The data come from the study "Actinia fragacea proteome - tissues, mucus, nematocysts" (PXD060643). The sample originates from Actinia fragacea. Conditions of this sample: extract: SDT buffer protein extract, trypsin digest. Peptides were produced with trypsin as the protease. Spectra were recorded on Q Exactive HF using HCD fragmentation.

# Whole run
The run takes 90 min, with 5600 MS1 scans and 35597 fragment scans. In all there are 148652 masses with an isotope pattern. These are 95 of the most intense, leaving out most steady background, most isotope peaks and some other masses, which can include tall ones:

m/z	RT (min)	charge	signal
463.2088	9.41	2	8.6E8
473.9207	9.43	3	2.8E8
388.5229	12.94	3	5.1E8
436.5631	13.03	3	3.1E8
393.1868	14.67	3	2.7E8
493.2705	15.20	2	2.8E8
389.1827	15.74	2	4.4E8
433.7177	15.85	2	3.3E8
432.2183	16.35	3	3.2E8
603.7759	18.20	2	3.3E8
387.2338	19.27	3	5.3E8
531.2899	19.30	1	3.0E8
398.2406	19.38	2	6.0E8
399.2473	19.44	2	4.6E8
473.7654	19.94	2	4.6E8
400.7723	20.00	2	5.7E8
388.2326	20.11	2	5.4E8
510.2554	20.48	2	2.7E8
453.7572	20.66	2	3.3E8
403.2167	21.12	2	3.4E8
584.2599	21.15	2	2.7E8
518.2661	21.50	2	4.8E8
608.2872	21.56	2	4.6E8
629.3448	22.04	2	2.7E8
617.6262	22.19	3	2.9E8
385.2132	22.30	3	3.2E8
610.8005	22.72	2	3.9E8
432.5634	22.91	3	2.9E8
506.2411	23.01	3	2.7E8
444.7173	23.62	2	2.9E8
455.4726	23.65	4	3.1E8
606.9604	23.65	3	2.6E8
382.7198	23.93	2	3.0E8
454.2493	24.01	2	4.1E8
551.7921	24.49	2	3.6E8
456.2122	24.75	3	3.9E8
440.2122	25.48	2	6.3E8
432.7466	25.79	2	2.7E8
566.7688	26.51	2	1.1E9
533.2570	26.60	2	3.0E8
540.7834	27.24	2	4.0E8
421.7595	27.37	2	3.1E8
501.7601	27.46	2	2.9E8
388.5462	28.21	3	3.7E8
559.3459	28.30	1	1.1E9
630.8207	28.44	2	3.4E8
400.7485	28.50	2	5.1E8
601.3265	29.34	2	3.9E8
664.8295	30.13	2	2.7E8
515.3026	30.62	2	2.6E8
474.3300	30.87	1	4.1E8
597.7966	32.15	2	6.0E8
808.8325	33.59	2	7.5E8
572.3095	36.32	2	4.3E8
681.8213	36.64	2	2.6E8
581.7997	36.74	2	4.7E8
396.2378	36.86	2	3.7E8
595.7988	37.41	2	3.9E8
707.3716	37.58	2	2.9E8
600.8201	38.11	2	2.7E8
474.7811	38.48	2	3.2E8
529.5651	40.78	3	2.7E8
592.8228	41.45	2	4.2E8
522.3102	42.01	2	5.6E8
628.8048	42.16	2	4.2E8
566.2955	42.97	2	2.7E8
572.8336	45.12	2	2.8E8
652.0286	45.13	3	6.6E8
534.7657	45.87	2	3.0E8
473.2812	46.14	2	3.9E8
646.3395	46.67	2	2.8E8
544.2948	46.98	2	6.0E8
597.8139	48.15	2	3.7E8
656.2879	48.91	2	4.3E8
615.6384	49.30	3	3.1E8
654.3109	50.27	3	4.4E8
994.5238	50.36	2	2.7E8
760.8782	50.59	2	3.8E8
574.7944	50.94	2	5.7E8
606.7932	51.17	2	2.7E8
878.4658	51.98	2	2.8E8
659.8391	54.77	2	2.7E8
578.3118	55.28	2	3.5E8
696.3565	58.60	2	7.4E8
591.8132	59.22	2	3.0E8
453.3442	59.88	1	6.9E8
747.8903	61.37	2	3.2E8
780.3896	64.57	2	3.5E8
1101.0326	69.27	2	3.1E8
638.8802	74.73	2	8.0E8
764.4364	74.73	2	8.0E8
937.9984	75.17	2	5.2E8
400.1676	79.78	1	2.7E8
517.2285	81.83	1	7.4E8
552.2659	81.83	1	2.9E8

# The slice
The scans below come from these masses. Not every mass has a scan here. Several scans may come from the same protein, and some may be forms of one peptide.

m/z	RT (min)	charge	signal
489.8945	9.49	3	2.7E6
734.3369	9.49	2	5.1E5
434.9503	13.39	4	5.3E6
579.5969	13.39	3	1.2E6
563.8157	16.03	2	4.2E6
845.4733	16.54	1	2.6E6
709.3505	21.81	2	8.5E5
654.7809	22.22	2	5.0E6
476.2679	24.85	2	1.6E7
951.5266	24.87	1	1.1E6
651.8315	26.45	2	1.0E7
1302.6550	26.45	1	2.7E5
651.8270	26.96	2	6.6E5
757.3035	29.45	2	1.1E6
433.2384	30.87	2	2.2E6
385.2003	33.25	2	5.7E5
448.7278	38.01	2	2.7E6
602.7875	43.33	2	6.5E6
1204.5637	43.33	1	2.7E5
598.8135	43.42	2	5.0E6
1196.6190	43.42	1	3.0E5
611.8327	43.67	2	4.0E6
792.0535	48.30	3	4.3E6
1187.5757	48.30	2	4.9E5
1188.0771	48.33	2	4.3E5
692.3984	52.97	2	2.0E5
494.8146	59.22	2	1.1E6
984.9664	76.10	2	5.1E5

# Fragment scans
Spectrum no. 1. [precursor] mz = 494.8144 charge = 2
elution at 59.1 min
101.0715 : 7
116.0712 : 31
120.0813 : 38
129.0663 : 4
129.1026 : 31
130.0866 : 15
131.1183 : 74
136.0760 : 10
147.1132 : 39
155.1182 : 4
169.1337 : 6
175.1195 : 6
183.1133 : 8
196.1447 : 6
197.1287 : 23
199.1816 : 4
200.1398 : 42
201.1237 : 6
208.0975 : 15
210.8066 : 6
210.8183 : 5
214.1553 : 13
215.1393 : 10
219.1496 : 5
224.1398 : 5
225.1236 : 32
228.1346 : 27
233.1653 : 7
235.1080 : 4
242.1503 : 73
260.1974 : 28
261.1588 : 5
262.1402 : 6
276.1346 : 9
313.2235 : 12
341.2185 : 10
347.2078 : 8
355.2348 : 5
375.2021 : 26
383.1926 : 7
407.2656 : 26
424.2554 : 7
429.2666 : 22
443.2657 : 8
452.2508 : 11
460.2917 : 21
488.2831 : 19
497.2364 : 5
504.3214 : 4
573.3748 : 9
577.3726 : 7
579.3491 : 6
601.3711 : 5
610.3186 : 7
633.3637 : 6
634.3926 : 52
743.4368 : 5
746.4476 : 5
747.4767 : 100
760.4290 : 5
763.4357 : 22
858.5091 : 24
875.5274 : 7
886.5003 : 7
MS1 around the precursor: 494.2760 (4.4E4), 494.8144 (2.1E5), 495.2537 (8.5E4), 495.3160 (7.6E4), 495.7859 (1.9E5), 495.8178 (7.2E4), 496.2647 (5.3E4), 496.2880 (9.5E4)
What each peak is:
ion	m/z
y1	147.1132
y2	260.1974
y3	407.2656
y5	577.3726
y6	634.3926
y7	747.4767
b2	242.1503
b3	355.2348
y1-H2O	129.1026
y1-NH3	130.0866
y8-NH3	858.5091
b2-H2O	224.1398
b2-NH3	225.1236
b5-NH3	452.2508
a2	214.1553
internal LGG	228.1346
internal IF-CO	233.1653
internal IF	261.1588
internal LGGI	341.2185
internal GGIF	375.2021
imm(Q)	101.0715
imm(F)	120.0813
Putative IDs:
1) LQLGGIFIK - very high
Protein: Splicing factor 3A subunit 1 (LOC116294800, A0A6P8HPL6, Actinia tenebrosa)

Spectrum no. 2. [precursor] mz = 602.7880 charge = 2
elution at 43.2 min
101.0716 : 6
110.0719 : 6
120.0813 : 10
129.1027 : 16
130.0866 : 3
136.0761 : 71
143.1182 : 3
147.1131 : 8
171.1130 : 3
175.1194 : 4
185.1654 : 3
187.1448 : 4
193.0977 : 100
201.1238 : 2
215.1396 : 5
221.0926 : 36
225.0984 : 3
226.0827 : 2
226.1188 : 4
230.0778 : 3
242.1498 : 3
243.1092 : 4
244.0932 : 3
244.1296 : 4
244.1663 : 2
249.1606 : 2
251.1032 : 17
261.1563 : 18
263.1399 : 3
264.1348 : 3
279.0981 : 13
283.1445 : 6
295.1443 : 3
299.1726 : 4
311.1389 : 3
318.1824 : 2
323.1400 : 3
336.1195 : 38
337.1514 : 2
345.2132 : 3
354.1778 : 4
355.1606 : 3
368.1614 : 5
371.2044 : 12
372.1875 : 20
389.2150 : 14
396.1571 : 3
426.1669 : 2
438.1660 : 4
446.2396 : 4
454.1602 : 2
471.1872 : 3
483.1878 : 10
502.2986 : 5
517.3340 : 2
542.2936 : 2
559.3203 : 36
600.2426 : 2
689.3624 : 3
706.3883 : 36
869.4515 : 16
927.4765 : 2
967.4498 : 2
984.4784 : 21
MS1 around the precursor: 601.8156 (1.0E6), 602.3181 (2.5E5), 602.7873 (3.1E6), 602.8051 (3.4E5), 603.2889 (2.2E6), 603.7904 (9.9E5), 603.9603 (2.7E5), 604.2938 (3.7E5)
What each peak is:
ion	m/z
y1	147.1131
y2	261.1563
y3	389.2150
y4	502.2986
y5	559.3203
y6	706.3883
y7	869.4515
y8	984.4784
b2	221.0926
b3	336.1195
y1-H2O	129.1027
y1-NH3	130.0866
y2-NH3	244.1296
y3-H2O	371.2044
y3-NH3	372.1875
y5-NH3	542.2936
y6-NH3	689.3624
y8-NH3	967.4498
a2	193.0977
internal GI-CO	143.1182
internal GI	171.1130
internal IQ	242.1498
internal QN	243.1092
internal YD-CO	251.1032
internal YD	279.0981
internal YF-CO	283.1445
internal GIQ	299.1726
internal YF	311.1389
internal FGI	318.1824
internal YFG	368.1614
internal DYF	426.1669
internal FGIQ	446.2396
internal DYFG	483.1878
imm(Q)	101.0716
imm(F)	120.0813
imm(Y)	136.0761
Putative IDs:
1) GYDYFGIQNK - very high
Protein: Hornerin-like (LOC116306447, A0A6P8J2T0, Actinia tenebrosa)

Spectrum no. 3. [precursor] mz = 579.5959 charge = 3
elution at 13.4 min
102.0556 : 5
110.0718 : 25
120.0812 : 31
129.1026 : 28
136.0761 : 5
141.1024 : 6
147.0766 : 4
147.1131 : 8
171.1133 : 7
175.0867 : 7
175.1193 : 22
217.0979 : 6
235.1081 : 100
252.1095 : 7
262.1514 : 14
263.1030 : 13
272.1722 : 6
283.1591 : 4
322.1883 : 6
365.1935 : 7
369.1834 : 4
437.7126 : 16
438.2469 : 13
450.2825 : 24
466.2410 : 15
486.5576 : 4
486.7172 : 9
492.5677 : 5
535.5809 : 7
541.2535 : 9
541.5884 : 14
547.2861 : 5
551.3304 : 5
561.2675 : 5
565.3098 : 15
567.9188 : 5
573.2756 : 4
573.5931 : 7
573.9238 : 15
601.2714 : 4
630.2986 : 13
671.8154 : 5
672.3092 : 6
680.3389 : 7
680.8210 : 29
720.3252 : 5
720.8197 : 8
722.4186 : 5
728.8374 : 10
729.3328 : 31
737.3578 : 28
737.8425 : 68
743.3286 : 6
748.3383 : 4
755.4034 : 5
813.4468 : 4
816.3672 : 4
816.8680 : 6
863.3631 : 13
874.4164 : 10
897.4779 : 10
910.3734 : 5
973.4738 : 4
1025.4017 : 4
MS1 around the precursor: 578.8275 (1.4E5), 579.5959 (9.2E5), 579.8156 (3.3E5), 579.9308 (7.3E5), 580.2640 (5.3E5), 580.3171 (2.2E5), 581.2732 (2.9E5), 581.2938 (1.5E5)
What each peak is:
ion	m/z
y1	175.1193
y2	322.1883
y3	450.2825
y4	565.3098
y4++	283.1591
y5	680.3389
y6	737.3578
y6++	369.1834
y7	874.4164
y7++	437.7126
y9++	573.2756
y10++	630.2986
y11++	680.8210
y12++	737.8425
y13+++	541.2535
b2	263.1030
b6	748.3383
b7	863.3631
y6-NH3	720.3252
y8-NH3++	486.7172
y11-H2O++	671.8154
y11-NH3++	672.3092
y12-H2O++	728.8374
y12-NH3++	729.3328
a2	235.1081
parent-H2O+++	573.5931
parent-NH3+++	573.9238
imm(H)	110.0718
imm(F)	120.0812
y13+++ M+1	541.5884
Putative IDs:
1) DFNTNRDHGDDKFR - very high
Protein: Endothelin-converting enzyme 1-like (LOC116293648, A0A6P8HMP4, Actinia tenebrosa)

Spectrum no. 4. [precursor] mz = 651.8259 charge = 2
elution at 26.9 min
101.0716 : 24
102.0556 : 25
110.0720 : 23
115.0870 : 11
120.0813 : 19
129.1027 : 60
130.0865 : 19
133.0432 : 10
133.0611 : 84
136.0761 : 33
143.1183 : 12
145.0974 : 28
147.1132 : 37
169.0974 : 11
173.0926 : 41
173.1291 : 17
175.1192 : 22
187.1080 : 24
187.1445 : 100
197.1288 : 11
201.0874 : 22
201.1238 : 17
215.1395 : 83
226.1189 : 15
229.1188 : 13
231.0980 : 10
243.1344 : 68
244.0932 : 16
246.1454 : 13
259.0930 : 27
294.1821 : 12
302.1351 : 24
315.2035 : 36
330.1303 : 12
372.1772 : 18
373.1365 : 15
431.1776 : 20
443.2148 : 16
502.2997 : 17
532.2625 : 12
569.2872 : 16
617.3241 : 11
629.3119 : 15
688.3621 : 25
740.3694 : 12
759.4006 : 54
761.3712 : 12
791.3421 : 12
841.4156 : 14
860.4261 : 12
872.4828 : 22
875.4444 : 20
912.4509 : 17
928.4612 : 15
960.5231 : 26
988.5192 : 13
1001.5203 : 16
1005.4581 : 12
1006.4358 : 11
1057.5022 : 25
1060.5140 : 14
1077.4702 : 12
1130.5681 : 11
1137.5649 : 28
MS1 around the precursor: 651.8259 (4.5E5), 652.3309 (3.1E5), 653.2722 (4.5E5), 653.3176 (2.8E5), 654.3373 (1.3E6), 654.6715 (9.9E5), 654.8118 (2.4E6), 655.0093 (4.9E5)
What each peak is:
ion	m/z
y1	147.1132
y5	502.2997
y6	617.3241
y7	688.3621
y8	759.4006
y9	872.4828
y10	1001.5203
y11	1130.5681
b2	173.0926
b3	302.1351
b4	431.1776
y1-H2O	129.1027
y1-NH3	130.0865
a2	145.0974
internal AEE	330.1303
internal EEI	372.1772
internal AEEI	443.2148
imm(E)	102.0556
Putative IDs:
1) TAEEIAADNGALK - high
Protein: Endothelin-converting enzyme 1-like (LOC116293648, A0A6P8HMP4, Actinia tenebrosa)

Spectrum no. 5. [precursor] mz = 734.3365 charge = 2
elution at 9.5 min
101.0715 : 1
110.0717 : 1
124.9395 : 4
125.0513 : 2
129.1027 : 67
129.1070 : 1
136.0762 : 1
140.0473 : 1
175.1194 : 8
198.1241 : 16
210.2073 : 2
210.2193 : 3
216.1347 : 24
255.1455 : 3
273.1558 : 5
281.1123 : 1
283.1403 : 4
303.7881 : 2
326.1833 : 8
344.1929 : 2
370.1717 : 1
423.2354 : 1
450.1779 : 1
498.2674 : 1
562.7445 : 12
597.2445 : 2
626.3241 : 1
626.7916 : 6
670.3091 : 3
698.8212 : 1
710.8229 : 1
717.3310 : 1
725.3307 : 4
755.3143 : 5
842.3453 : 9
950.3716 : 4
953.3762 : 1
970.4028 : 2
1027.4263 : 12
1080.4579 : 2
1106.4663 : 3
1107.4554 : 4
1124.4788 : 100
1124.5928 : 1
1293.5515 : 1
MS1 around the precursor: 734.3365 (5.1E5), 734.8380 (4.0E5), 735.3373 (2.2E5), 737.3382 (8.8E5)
What each peak is:
ion	m/z
y1	175.1194
y3	450.1779
y4	597.2445
y6	755.3143
y7	842.3453
y8	970.4028
y9	1027.4263
y10	1124.4788
y10++	562.7445
y11++	626.7916
y12++	670.3091
y13++	698.8212
b4	344.1929
b6	498.2674
b7	626.3241
b13	1293.5515
y8-NH3	953.3762
y10-H2O	1106.4663
y10-NH3	1107.4554
b4-H2O	326.1833
b5-H2O	423.2354
a2	101.0715
parent-H2O++	725.3307
internal SK-H2O	198.1241
internal SK	216.1347
internal GSK-H2O	255.1455
internal GSK	273.1558
internal PGQ	283.1403
internal PGQS	370.1717
Putative IDs:
1) AGSKPGQSGTFC[Carbamidomethyl]DR - very high
Protein: Dickkopf-related protein 3-like (LOC116298078, A0A6P8I128, Actinia tenebrosa)

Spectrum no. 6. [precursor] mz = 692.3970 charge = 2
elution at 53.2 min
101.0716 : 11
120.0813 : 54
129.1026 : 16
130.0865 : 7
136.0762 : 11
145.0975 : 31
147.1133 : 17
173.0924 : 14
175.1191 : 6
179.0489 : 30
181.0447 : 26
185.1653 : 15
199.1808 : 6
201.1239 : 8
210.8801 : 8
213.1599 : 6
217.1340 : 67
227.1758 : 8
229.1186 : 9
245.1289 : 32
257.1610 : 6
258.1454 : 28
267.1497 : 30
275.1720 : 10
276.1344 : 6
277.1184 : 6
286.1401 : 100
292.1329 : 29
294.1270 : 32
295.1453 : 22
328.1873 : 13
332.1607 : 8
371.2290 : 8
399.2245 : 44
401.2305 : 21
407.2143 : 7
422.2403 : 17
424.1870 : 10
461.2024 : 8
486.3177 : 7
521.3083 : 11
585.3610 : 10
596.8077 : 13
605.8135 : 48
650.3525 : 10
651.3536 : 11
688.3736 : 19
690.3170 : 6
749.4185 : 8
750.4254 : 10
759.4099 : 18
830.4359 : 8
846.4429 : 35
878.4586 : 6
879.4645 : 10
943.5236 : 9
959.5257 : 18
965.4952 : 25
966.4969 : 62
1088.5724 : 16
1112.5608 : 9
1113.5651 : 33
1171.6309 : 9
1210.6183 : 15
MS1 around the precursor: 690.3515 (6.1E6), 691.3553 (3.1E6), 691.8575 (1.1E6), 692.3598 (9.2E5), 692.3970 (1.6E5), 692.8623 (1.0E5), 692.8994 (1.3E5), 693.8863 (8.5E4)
What each peak is:
ion	m/z
y1	147.1133
y7	830.4359
y8	943.5236
y10	1171.6309
b2	213.1599
b3	328.1873
y1-H2O	129.1026
y1-NH3	130.0865
y2-H2O	258.1454
y3-H2O	371.2290
y7-NH3++	407.2143
a2	185.1653
imm(Q)	101.0716
Putative IDs:
1) VIDLLNQAQLEK - high
Protein: Symplekin-like (LOC116301216, A0A6P8IH51, Actinia tenebrosa)
Further peaks fit a co-eluting peptide: TAPFSEVEVFQK (2+, m/z 691.36): b2 173.0924, y2 275.1720, y3 422.2403, y4 521.3083, y5 650.3525, y6 749.4185, y7 878.4586, y8 965.4952, y9 1112.5608

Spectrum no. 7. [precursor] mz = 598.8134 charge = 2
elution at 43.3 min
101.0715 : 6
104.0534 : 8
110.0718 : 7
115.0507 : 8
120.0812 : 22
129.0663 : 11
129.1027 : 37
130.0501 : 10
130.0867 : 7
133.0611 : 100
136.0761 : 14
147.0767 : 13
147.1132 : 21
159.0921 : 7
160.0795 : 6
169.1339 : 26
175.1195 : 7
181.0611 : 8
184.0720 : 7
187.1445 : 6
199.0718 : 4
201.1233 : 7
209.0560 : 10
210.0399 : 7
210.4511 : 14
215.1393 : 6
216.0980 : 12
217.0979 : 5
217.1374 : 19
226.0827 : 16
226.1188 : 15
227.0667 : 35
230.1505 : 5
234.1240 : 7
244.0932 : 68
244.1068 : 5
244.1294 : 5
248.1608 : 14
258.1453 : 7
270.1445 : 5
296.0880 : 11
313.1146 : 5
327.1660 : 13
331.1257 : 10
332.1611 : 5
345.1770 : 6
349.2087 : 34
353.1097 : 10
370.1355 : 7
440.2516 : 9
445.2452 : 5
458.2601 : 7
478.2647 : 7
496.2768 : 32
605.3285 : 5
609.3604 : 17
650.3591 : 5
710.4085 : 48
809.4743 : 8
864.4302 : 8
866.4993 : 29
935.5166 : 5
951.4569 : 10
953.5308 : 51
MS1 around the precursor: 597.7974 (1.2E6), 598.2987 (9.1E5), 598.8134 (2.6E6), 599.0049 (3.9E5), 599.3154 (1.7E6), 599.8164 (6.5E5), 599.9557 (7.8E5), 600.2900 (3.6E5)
What each peak is:
ion	m/z
y1	147.1132
y2	248.1608
y3	349.2087
y4	496.2768
y5	609.3604
y6	710.4085
y7	809.4743
y8	866.4993
y9	953.5308
b2	244.0932
b3	331.1257
y1-H2O	129.1027
y1-NH3	130.0867
y2-H2O	230.1505
y4-H2O	478.2647
y9-H2O	935.5166
b2-H2O	226.0827
b2-NH3	227.0667
b3-H2O	313.1146
b4-H2O	370.1355
a2	216.0980
internal TL-CO	187.1445
internal VT	201.1233
internal TL	215.1393
internal SGV-H2O	226.1188
internal SGV	244.1294
internal GVT	258.1453
internal SGVT	345.1770
imm(Q)	101.0715
imm(F)	120.0812
Putative IDs:
1) DQSGVTLFTTK - very high
Protein: Peptidyl-glycine alpha-amidating monooxygenase B-like isoform X1 (LOC116290559, A0A6P8HEP5, Actinia tenebrosa)

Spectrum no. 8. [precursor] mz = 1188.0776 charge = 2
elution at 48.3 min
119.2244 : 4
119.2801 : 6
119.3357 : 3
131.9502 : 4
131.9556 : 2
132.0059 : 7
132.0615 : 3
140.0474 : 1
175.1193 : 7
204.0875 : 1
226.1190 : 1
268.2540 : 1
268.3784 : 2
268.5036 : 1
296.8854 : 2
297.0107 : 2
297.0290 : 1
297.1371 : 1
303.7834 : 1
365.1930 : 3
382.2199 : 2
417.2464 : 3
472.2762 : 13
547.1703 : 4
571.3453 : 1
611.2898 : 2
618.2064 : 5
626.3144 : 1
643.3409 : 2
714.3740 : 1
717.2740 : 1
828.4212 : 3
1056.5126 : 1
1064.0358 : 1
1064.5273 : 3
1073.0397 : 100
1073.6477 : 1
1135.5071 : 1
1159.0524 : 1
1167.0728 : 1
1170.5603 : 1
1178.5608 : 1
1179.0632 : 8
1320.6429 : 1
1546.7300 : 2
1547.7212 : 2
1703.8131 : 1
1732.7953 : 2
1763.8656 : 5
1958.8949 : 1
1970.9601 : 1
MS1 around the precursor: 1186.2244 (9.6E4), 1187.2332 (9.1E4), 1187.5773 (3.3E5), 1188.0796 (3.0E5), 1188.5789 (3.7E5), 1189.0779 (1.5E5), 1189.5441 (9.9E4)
What each peak is:
ion	m/z
y1	175.1193
y3	417.2464
y5	643.3409
y6	714.3740
y7	828.4212
y11	1320.6429
y15	1763.8656
y18++	1073.0397
b5	611.2898
b13	1546.7300
y5-NH3	626.3144
y18-H2O++	1064.0358
y18-NH3++	1064.5273
parent-H2O++	1178.5608
parent-NH3++	1179.0632
internal PQ	226.1190
internal PQR	382.2199
b13 M+1	1547.7212
Putative IDs:
1) NDPQRPQAFYSIENAPEIER selected as M+1 - high
Protein: Peptidyl-glycine alpha-amidating monooxygenase B-like isoform X1 (LOC116290559, A0A6P8HEP5, Actinia tenebrosa)

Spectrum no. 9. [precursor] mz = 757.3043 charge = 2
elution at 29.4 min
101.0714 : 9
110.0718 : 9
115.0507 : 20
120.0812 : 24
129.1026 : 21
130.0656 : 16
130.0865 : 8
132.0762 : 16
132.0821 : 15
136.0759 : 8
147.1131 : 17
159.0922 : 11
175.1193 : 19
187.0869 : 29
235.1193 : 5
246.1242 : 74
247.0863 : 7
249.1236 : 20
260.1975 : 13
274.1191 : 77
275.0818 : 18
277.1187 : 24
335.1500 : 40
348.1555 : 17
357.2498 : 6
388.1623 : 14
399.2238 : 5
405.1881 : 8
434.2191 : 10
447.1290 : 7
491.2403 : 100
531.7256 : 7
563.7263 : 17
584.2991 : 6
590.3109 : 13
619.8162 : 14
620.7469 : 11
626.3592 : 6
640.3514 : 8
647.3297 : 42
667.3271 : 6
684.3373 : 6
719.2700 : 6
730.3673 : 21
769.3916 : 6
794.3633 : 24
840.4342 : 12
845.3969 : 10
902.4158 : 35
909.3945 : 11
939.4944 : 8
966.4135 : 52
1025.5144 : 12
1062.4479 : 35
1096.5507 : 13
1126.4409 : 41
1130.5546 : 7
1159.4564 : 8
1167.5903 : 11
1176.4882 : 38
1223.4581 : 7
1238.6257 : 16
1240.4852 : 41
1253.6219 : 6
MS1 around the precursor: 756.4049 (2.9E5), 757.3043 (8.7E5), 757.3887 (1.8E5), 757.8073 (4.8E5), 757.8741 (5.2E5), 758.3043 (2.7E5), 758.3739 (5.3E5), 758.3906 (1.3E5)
What each peak is:
ion	m/z
y1	175.1193
y2	335.1500
y3	434.2191
y4	491.2403
y5	590.3109
y6	647.3297
y7	794.3633
y8	909.3945
y9	966.4135
y10	1126.4409
y10++	563.7263
y11	1240.4852
y11++	620.7469
b2	274.1191
b3	388.1623
y7-CH4SO	730.3673
y8-CH4SO	845.3969
y9-CH4SO	902.4158
y10-CH4SO	1062.4479
y10-CH4SO++	531.7256
y11-CH4SO	1176.4882
y11-NH3	1223.4581
a2	246.1242
internal NC[Carbamidomethyl]-CO	247.0863
internal NC[Carbamidomethyl]	275.0818
internal NC[Carbamidomethyl]GD	447.1290
imm(W)	159.0922
Putative IDs:
1) SWNC[Carbamidomethyl]GDM[Oxidation]GVGVC[Carbamidomethyl]R - very high
Protein: Peptidyl-glycine alpha-amidating monooxygenase B-like isoform X1 (LOC116290559, A0A6P8HEP5, Actinia tenebrosa)

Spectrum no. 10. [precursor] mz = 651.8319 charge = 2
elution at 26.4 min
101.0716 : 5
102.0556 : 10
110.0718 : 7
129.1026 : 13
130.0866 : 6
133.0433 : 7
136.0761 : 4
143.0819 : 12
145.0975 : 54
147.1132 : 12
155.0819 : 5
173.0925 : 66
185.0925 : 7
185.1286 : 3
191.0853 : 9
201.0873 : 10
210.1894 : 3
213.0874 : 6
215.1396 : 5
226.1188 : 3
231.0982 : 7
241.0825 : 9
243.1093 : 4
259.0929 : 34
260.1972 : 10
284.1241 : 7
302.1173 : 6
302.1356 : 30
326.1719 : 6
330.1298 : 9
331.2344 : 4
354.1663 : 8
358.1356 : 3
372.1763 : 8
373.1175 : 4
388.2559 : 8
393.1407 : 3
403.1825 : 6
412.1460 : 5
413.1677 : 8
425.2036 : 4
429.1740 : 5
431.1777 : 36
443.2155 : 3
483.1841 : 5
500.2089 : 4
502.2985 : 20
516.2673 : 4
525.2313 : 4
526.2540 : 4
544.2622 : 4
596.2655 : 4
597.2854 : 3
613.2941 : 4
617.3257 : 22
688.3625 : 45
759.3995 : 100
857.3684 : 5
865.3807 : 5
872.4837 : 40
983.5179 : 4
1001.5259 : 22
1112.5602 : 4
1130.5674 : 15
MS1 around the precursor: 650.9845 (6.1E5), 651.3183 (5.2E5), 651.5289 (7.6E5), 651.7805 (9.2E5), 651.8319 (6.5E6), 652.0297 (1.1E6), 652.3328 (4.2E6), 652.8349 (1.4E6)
The same precursor as scan 4. The peaks in common include that scan's y1, y5, y6, y7, y8, y9, y10 and y11.
What each peak is:
ion	m/z
y1	147.1132
y2	260.1972
y3	331.2344
y4	388.2559
y5	502.2985
y6	617.3257
y7	688.3625
y8	759.3995
y9	872.4837
y10	1001.5259
y11	1130.5674
b2	173.0925
b3	302.1356
b4	431.1777
b5	544.2622
y1-H2O	129.1026
y1-NH3	130.0866
y10-H2O	983.5179
y11-H2O	1112.5602
b2-H2O	155.0819
b3-H2O	284.1241
b4-H2O	413.1677
b5-H2O	526.2540
b6-H2O	597.2854
a2	145.0975
a4	403.1825
a5	516.2673
internal AA	143.0819
internal IA	185.1286
internal AE	201.0873
internal EE-CO	231.0982
internal EE-H2O	241.0825
internal NGA	243.1093
internal EE	259.0929
internal AEE	330.1298
internal EEI-H2O	354.1663
internal ADNG	358.1356
internal EEI	372.1763
internal AEEI	443.2155
imm(E)	102.0556
Putative IDs:
1) TAEEIAADNGALK - very high
Protein: Endothelin-converting enzyme 1-like (LOC116293648, A0A6P8HMP4, Actinia tenebrosa)

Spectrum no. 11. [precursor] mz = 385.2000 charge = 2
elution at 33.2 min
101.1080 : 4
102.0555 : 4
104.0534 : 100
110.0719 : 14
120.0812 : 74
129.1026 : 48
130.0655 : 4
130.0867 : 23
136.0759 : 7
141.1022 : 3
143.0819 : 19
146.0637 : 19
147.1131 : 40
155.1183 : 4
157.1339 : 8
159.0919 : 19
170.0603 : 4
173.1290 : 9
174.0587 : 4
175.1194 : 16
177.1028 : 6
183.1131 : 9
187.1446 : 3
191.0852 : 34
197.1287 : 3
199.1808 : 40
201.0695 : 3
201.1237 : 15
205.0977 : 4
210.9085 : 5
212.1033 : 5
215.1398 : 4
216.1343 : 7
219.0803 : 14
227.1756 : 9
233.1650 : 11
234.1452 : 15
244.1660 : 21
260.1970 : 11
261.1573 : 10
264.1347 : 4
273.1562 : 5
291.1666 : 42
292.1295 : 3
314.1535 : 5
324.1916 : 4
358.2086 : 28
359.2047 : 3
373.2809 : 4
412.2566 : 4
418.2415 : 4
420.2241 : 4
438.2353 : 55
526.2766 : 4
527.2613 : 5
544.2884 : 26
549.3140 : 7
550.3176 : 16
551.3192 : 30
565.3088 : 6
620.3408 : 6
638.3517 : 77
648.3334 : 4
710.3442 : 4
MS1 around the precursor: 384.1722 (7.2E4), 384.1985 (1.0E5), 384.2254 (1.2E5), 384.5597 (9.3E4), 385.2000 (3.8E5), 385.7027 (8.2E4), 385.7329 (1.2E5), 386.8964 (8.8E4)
What each peak is:
ion	m/z
y1	147.1131
y2	234.1452
y3	291.1666
y4	438.2353
y5	551.3192
y6	638.3517
b2	219.0803
y1-H2O	129.1026
y1-NH3	130.0867
y2-H2O	216.1343
y3-H2O	273.1562
y4-H2O	420.2241
y6-H2O	620.3408
b2-H2O	201.0695
b3-H2O	314.1535
a2	191.0852
internal SL-CO	173.1290
internal FG-CO	177.1028
internal SL-H2O	183.1131
internal SL	201.1237
internal FG	205.0977
internal FGS	292.1295
imm(K)	101.1080
imm(M)	104.0534
imm(F)	120.0812
Putative IDs:
1) MSLFGSK - very high
Protein: Apolipophorins-like (LOC116289154, A0A6P8H676, Actinia tenebrosa)

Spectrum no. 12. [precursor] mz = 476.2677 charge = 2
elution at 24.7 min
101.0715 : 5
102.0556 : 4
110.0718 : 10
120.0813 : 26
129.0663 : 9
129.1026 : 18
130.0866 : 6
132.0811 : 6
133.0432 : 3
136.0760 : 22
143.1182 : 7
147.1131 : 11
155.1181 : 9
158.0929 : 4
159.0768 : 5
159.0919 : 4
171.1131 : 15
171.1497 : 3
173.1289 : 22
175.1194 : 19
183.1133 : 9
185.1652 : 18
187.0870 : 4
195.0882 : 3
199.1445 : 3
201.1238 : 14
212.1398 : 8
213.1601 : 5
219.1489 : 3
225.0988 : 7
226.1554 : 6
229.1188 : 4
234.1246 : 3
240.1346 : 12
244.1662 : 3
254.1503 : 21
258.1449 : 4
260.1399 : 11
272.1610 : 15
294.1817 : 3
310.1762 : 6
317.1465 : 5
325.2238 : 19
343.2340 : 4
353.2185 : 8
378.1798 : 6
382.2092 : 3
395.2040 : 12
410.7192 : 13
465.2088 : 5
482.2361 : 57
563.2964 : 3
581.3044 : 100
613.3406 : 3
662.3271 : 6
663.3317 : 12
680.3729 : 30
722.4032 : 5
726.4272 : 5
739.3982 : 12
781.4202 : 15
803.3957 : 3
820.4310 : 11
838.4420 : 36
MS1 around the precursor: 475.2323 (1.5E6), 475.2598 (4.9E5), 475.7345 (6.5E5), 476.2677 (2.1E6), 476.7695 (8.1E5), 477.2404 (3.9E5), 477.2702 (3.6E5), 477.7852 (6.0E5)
What each peak is:
ion	m/z
y1	175.1194
y3	395.2040
y4	482.2361
y5	581.3044
y6	680.3729
y7	781.4202
y8	838.4420
b2	171.1131
b3	272.1610
y1-NH3	158.0929
y3-NH3	378.1798
y4-NH3	465.2088
y5-H2O	563.2964
y7-H2O++	382.2092
y8-H2O	820.4310
y8-H2O++	410.7192
b3-H2O	254.1503
b4-H2O	353.2185
a2	143.1182
a3	244.1662
internal GT	159.0768
internal VV-CO	171.1497
internal TV-CO	173.1289
internal TV-H2O	183.1133
internal VV	199.1445
internal TV	201.1238
internal GTV-H2O	240.1346
internal GTV	258.1449
imm(Y)	136.0760
Putative IDs:
1) LGTVVSGYR - very high
Protein: Peptidyl-glycine alpha-amidating monooxygenase B-like isoform X1 (LOC116290559, A0A6P8HEP5, Actinia tenebrosa)

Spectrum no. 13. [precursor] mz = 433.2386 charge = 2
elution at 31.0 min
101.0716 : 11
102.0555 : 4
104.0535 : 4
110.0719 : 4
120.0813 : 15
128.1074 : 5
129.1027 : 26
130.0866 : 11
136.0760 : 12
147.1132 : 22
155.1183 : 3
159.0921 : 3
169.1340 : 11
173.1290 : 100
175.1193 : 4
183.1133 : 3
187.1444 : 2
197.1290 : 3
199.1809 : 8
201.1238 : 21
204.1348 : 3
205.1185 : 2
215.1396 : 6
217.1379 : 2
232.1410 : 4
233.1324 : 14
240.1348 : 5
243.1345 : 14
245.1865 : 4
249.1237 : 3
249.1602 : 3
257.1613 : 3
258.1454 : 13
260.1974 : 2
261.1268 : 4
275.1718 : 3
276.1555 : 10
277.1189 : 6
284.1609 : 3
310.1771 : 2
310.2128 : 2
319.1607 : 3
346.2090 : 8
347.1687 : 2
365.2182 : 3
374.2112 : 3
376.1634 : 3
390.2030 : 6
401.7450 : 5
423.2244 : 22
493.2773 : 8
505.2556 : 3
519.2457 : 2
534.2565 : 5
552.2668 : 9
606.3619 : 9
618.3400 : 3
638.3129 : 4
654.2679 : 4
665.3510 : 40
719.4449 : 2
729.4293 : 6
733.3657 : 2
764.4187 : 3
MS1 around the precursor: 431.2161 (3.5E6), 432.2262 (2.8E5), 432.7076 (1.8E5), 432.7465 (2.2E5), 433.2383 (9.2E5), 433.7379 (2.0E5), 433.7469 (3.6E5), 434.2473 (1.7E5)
What each peak is:
ion	m/z
y1	147.1132
y2	276.1555
y3	423.2244
y4	552.2668
y5	665.3510
y6	764.4187
b2	201.1238
y1-H2O	129.1027
y1-NH3	130.0866
y2-H2O	258.1454
y4-H2O	534.2565
b2-H2O	183.1133
a2	173.1290
internal LE-CO	215.1396
internal LE	243.1345
internal EF-CO	249.1237
internal EF	277.1189
internal LEF	390.2030
internal LEFE	519.2457
imm(E)	102.0555
imm(F)	120.0813
Putative IDs:
1) TVLEFEK - very high
Protein: Apolipophorins-like (LOC116289154, A0A6P8H676, Actinia tenebrosa)

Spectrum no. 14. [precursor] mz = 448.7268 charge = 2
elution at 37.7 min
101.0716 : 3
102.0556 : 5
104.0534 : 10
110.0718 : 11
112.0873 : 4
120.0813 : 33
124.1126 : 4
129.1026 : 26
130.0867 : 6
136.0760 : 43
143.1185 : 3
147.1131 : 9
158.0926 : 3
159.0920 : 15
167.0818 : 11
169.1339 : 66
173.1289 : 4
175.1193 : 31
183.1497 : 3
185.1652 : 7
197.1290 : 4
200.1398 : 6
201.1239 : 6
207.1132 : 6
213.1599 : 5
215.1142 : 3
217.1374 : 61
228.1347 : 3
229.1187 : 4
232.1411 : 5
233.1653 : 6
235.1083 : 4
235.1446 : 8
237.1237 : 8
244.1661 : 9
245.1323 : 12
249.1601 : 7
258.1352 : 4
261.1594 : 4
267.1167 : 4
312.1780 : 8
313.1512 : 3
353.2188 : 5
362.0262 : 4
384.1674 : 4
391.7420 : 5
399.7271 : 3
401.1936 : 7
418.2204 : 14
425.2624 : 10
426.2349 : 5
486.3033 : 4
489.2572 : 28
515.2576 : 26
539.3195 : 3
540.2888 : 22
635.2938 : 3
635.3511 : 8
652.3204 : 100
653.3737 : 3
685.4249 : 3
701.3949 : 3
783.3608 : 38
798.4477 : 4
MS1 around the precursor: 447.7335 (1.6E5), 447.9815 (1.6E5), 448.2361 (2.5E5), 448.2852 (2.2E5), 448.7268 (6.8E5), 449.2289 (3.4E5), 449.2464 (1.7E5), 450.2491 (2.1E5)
What each peak is:
ion	m/z
y1	175.1193
y2	232.1411
y3	418.2204
y4	489.2572
y5	652.3204
y6	783.3608
b2	245.1323
y1-NH3	158.0926
y2-NH3	215.1142
y3-NH3	401.1936
y5-NH3	635.2938
a2	217.1374
internal YA-CO	207.1132
internal YA	235.1083
imm(M)	104.0534
imm(R-NH3)	112.0873
imm(Y)	136.0760
imm(W)	159.0920
Putative IDs:
1) IMYAWGR - very high
Protein: Peptidyl-glycine alpha-amidating monooxygenase B-like isoform X1 (LOC116290559, A0A6P8HEP5, Actinia tenebrosa)

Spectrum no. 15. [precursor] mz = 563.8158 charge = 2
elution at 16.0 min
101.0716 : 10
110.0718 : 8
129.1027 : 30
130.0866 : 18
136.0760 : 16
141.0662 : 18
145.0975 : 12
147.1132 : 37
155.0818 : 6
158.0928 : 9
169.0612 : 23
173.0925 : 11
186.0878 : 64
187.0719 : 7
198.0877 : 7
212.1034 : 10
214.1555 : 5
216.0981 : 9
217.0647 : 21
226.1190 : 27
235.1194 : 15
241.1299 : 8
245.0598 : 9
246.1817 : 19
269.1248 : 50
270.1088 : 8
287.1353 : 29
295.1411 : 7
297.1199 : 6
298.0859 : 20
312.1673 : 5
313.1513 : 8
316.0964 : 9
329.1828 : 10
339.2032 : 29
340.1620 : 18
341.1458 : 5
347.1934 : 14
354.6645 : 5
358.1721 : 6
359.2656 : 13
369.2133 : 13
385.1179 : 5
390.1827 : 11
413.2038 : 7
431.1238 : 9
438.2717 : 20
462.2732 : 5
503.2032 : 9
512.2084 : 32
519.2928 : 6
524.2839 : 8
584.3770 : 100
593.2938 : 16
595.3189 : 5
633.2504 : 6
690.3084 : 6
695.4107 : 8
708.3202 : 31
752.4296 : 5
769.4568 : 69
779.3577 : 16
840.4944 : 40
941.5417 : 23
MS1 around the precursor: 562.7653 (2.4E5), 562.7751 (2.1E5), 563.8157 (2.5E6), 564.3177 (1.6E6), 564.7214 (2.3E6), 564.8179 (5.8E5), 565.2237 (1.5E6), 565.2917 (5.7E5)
What each peak is:
ion	m/z
y1	147.1132
y2	246.1817
y3	359.2656
y5	584.3770
y7	769.4568
y8	840.4944
y9	941.5417
b2	186.0878
b3	287.1353
b4	358.1721
y1-H2O	129.1027
y1-NH3	130.0866
y6-NH3	695.4107
y7-NH3	752.4296
y9-H2O++	462.2732
y10-H2O++	519.2928
b2-NH3	169.0612
b3-H2O	269.1248
b3-NH3	270.1088
b4-H2O	340.1620
b4-NH3	341.1458
a2	158.0928
internal TA-CO	145.0975
internal TA-H2O	155.0818
internal TA	173.0925
internal NT-H2O	198.0877
internal NT	216.0981
internal QP	226.1190
internal PQI	339.2032
internal PQIV	438.2717
imm(Q)	101.0716
Putative IDs:
1) ANTAGQPQIVK - very high
Protein: Apolipophorins-like (LOC116289154, A0A6P8H676, Actinia tenebrosa)

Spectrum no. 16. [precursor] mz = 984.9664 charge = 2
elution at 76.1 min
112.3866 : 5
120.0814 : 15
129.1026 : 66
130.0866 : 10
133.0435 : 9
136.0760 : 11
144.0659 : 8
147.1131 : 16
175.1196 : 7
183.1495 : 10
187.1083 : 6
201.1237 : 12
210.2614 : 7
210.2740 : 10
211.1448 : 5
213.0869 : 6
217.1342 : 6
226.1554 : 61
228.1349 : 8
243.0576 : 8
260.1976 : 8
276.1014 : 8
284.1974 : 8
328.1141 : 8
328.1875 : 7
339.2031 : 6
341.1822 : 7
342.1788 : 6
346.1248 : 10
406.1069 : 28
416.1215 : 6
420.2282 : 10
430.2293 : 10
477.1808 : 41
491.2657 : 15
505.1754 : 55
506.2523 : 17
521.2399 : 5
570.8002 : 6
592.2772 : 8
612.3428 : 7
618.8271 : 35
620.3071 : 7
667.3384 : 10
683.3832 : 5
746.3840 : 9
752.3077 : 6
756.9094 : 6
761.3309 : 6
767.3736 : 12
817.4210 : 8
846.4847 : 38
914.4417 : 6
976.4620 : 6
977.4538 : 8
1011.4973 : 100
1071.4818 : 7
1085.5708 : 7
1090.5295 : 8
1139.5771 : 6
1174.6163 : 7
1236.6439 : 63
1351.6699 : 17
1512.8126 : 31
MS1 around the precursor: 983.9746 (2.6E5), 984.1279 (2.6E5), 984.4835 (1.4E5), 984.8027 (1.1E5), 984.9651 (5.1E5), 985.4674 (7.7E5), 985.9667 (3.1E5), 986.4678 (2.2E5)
What each peak is:
ion	m/z
y1	147.1131
y2	260.1976
y3	420.2282
y4	491.2657
y5	620.3071
y6	767.3736
y7	914.4417
y8	1011.4973
y8++	506.2523
y10	1236.6439
y10++	618.8271
y11	1351.6699
b3	406.1069
b4	505.1754
y1-H2O	129.1026
y1-NH3	130.0866
y11-H2O++	667.3384
a4	477.1808
internal DP	213.0869
internal PK	226.1554
internal DVI	328.1875
internal DPK	341.1822
internal PFFE	521.2399
internal PFFEA	592.2772
internal PKPFFE	746.3840
internal PFFEAC[Carbamidomethyl]	752.3077
imm(F)	120.0814
imm(C(cam))	133.0435
Putative IDs:
1) C[Pyro-carbamidomethyl]FDVIDPKPFFEAC[Carbamidomethyl]IK - moderate
Protein: Apolipophorins-like (LOC116289154, A0A6P8H676, Actinia tenebrosa), if the peptide is right

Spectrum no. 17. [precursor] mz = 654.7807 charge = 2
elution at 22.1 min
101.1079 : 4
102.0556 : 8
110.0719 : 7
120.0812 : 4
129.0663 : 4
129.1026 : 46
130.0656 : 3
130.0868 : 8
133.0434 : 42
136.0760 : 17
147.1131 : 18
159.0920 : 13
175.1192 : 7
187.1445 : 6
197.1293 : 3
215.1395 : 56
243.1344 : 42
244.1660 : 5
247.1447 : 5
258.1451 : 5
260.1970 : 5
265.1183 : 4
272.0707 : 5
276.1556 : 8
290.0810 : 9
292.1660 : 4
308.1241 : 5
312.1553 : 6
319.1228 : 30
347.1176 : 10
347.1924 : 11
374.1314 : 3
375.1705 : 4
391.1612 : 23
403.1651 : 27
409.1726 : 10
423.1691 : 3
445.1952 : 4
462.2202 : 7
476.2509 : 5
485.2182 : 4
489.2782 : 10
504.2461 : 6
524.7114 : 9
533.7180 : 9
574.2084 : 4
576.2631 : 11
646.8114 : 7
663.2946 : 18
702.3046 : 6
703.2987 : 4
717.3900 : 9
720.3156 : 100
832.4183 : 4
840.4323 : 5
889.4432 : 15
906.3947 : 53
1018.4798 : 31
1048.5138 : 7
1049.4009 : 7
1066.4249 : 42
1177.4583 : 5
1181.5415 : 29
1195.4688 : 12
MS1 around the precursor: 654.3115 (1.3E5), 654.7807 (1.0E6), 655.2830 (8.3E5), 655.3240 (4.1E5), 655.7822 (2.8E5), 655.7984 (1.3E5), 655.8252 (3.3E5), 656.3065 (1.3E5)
What each peak is:
ion	m/z
y1	147.1131
y2	276.1556
y3	347.1924
y4	462.2202
y5	576.2631
y6	663.2946
y7	720.3156
y8	906.3947
y9	1066.4249
y9++	533.7180
y10	1195.4688
b2	243.1344
b3	403.1651
y1-H2O	129.1026
y1-NH3	130.0868
y2-H2O	258.1451
y4-NH3	445.1952
y7-H2O	702.3046
y9-NH3	1049.4009
y9-H2O++	524.7114
y10-H2O	1177.4583
a2	215.1395
a3	375.1705
internal EC[Carbamidomethyl]-H2O	272.0707
internal EC[Carbamidomethyl]	290.0810
internal C[Carbamidomethyl]W-CO	319.1228
internal C[Carbamidomethyl]W	347.1176
internal GSND	374.1314
imm(K)	101.1079
imm(E)	102.0556
imm(C(cam))	133.0434
imm(W)	159.0920
Putative IDs:
1) IEC[Carbamidomethyl]WGSNDAEK - very high
Protein: Hornerin-like (LOC116306447, A0A6P8J2T0, Actinia tenebrosa)
Further peaks fit a co-eluting peptide: KYEGDLDNLSR (2+, m/z 655.32): y1 175.1192, b2 292.1660, y4 489.2782, y6 717.3900, y7 832.4183, y8 889.4432, y9 1018.4798, y10 1181.5415

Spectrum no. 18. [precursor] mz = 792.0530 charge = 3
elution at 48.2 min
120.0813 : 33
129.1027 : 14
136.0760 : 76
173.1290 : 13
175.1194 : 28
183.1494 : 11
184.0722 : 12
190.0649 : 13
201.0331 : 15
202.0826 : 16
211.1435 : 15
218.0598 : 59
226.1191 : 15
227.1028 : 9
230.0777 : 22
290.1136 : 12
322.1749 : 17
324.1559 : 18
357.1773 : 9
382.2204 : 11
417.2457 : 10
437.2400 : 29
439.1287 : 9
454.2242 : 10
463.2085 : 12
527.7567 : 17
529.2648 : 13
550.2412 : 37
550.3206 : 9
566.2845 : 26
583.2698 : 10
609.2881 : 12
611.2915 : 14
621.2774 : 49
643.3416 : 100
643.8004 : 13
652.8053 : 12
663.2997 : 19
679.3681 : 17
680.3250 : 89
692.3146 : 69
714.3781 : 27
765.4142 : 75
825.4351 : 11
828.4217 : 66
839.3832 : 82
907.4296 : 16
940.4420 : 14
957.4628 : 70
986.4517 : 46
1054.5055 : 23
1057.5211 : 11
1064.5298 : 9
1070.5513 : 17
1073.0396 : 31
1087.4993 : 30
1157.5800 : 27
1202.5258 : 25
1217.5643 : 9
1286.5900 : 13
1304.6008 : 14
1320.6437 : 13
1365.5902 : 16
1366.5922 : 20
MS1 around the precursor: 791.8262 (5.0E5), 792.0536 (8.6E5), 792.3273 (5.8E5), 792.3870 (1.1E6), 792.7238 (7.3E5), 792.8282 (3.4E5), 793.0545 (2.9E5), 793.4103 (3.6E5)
What each peak is:
ion	m/z
y1	175.1194
y3	417.2457
y5	643.3416
y5++	322.1749
y6	714.3781
y7	828.4217
y8	957.4628
y9	1070.5513
y10	1157.5800
y11	1320.6437
y18++	1073.0396
b2	230.0777
b5	611.2915
b8	907.4296
b8++	454.2242
b9	1054.5055
b9++	527.7567
b10	1217.5643
b10++	609.2881
b11	1304.6008
b11++	652.8053
y4-NH3	529.2648
y8-NH3	940.4420
y18-NH3++	1064.5298
b11-H2O	1286.5900
b11-H2O++	643.8004
a2	202.0826
internal PQ	226.1191
internal PE	227.1028
internal IEN	357.1773
internal PQR	382.2204
imm(F)	120.0813
imm(Y)	136.0760
Putative IDs:
1) NDPQRPQAFYSIENAPEIER - very high
Protein: Peptidyl-glycine alpha-amidating monooxygenase B-like isoform X1 (LOC116290559, A0A6P8HEP5, Actinia tenebrosa)

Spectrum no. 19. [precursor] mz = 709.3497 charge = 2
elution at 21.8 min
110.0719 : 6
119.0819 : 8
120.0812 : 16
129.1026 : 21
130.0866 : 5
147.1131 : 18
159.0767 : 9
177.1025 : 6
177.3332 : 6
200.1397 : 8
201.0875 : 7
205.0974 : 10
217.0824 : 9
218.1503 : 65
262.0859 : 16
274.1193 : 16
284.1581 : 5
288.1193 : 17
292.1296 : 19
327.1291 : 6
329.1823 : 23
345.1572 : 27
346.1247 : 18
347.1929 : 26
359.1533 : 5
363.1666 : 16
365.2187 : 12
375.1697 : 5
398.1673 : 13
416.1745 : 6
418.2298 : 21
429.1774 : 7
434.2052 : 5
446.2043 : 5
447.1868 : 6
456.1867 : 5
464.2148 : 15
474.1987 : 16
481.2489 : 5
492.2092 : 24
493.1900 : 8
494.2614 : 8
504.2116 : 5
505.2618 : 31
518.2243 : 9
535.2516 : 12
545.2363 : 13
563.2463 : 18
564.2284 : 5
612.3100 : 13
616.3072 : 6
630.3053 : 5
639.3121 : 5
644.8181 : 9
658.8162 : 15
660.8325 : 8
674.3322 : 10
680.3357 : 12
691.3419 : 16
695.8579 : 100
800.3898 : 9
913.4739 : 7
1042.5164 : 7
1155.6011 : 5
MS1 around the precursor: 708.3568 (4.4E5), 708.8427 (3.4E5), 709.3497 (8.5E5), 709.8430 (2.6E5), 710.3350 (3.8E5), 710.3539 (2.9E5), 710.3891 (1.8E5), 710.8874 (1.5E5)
What each peak is:
ion	m/z
y1	147.1131
y6	612.3100
y8	800.3898
y9	913.4739
y10	1042.5164
y11	1155.6011
b2	262.0859
b3	375.1697
b4	504.2116
y1-H2O	129.1026
y1-NH3	130.0866
imm(H)	110.0719
Putative IDs:
1) TC[Carbamidomethyl]LELSTPGSSHK selected as M+1 - high
Protein: Apolipophorins-like (LOC116289154, A0A6P8H676, Actinia tenebrosa)

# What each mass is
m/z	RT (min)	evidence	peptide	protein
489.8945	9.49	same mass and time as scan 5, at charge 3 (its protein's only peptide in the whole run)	AGSKPGQSGTFC[Carbamidomethyl]DR	Dickkopf-related protein 3-like (A0A6P8I128) (rests on one peptide)
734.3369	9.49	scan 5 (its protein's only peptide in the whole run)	AGSKPGQSGTFC[Carbamidomethyl]DR	Dickkopf-related protein 3-like (A0A6P8I128) (rests on one peptide)
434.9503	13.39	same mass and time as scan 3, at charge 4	DFNTNRDHGDDKFR	Endothelin-converting enzyme 1-like (A0A6P8HMP4)
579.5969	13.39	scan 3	DFNTNRDHGDDKFR	Endothelin-converting enzyme 1-like (A0A6P8HMP4)
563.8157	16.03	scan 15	ANTAGQPQIVK	Apolipophorins-like (A0A6P8H676)
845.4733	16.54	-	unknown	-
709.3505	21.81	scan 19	TC[Carbamidomethyl]LELSTPGSSHK selected as M+1	Apolipophorins-like (A0A6P8H676)
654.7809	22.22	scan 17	IEC[Carbamidomethyl]WGSNDAEK	Hornerin-like (A0A6P8J2T0)
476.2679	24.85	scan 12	LGTVVSGYR	Peptidyl-glycine alpha-amidating monooxygenase B-like isoform X1 (A0A6P8HEP5)
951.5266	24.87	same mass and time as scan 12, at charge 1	LGTVVSGYR	Peptidyl-glycine alpha-amidating monooxygenase B-like isoform X1 (A0A6P8HEP5)
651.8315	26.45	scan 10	TAEEIAADNGALK	Endothelin-converting enzyme 1-like (A0A6P8HMP4)
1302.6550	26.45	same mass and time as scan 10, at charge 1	TAEEIAADNGALK	Endothelin-converting enzyme 1-like (A0A6P8HMP4)
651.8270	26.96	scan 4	TAEEIAADNGALK	Endothelin-converting enzyme 1-like (A0A6P8HMP4)
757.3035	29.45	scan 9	SWNC[Carbamidomethyl]GDM[Oxidation]GVGVC[Carbamidomethyl]R	Peptidyl-glycine alpha-amidating monooxygenase B-like isoform X1 (A0A6P8HEP5)
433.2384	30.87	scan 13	TVLEFEK	Apolipophorins-like (A0A6P8H676)
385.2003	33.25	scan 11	MSLFGSK	Apolipophorins-like (A0A6P8H676)
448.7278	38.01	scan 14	IMYAWGR	Peptidyl-glycine alpha-amidating monooxygenase B-like isoform X1 (A0A6P8HEP5)
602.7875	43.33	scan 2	GYDYFGIQNK	Hornerin-like (A0A6P8J2T0)
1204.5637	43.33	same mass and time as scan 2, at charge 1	GYDYFGIQNK	Hornerin-like (A0A6P8J2T0)
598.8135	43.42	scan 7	DQSGVTLFTTK	Peptidyl-glycine alpha-amidating monooxygenase B-like isoform X1 (A0A6P8HEP5)
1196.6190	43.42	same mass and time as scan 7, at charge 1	DQSGVTLFTTK	Peptidyl-glycine alpha-amidating monooxygenase B-like isoform X1 (A0A6P8HEP5)
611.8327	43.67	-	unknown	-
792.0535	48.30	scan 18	NDPQRPQAFYSIENAPEIER	Peptidyl-glycine alpha-amidating monooxygenase B-like isoform X1 (A0A6P8HEP5)
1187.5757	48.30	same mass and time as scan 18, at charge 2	NDPQRPQAFYSIENAPEIER	Peptidyl-glycine alpha-amidating monooxygenase B-like isoform X1 (A0A6P8HEP5)
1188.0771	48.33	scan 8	NDPQRPQAFYSIENAPEIER selected as M+1	Peptidyl-glycine alpha-amidating monooxygenase B-like isoform X1 (A0A6P8HEP5)
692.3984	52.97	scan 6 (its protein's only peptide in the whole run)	VIDLLNQAQLEK	Symplekin-like (A0A6P8IH51) (rests on one peptide)
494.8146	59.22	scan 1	LQLGGIFIK	Splicing factor 3A subunit 1 (A0A6P8HPL6)
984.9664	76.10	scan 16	C[Pyro-carbamidomethyl]FDVIDPKPFFEAC[Carbamidomethyl]IK (uncertain)	Apolipophorins-like (A0A6P8H676), if the peptide is right

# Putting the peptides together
- Scans 2 and 17: 2 peptides of Hornerin-like (LOC116306447, A0A6P8J2T0, Actinia tenebrosa). These scans cover residues 87-107 of its 464 residues.
- Scans 3, 4 and 10: 2 peptides of Endothelin-converting enzyme 1-like (LOC116293648, A0A6P8HMP4, Actinia tenebrosa). These scans cover residues 51-63 and 113-126 of its 195 residues.
- Scans 7, 8, 9, 12, 14 and 18: 5 peptides of Peptidyl-glycine alpha-amidating monooxygenase B-like isoform X1 (LOC116290559, A0A6P8HEP5, Actinia tenebrosa). These scans cover residues 109-121, 128-134, 178-188, 241-249 and 261-280 of its 696 residues.
- Scans 11, 13, 15 and 19: 4 peptides of Apolipophorins-like (LOC116289154, A0A6P8H676, Actinia tenebrosa). These scans cover residues 1035-1047, 1230-1236, 2457-2467 and 2542-2548 of its 2919 residues. Scan 16 may belong here too.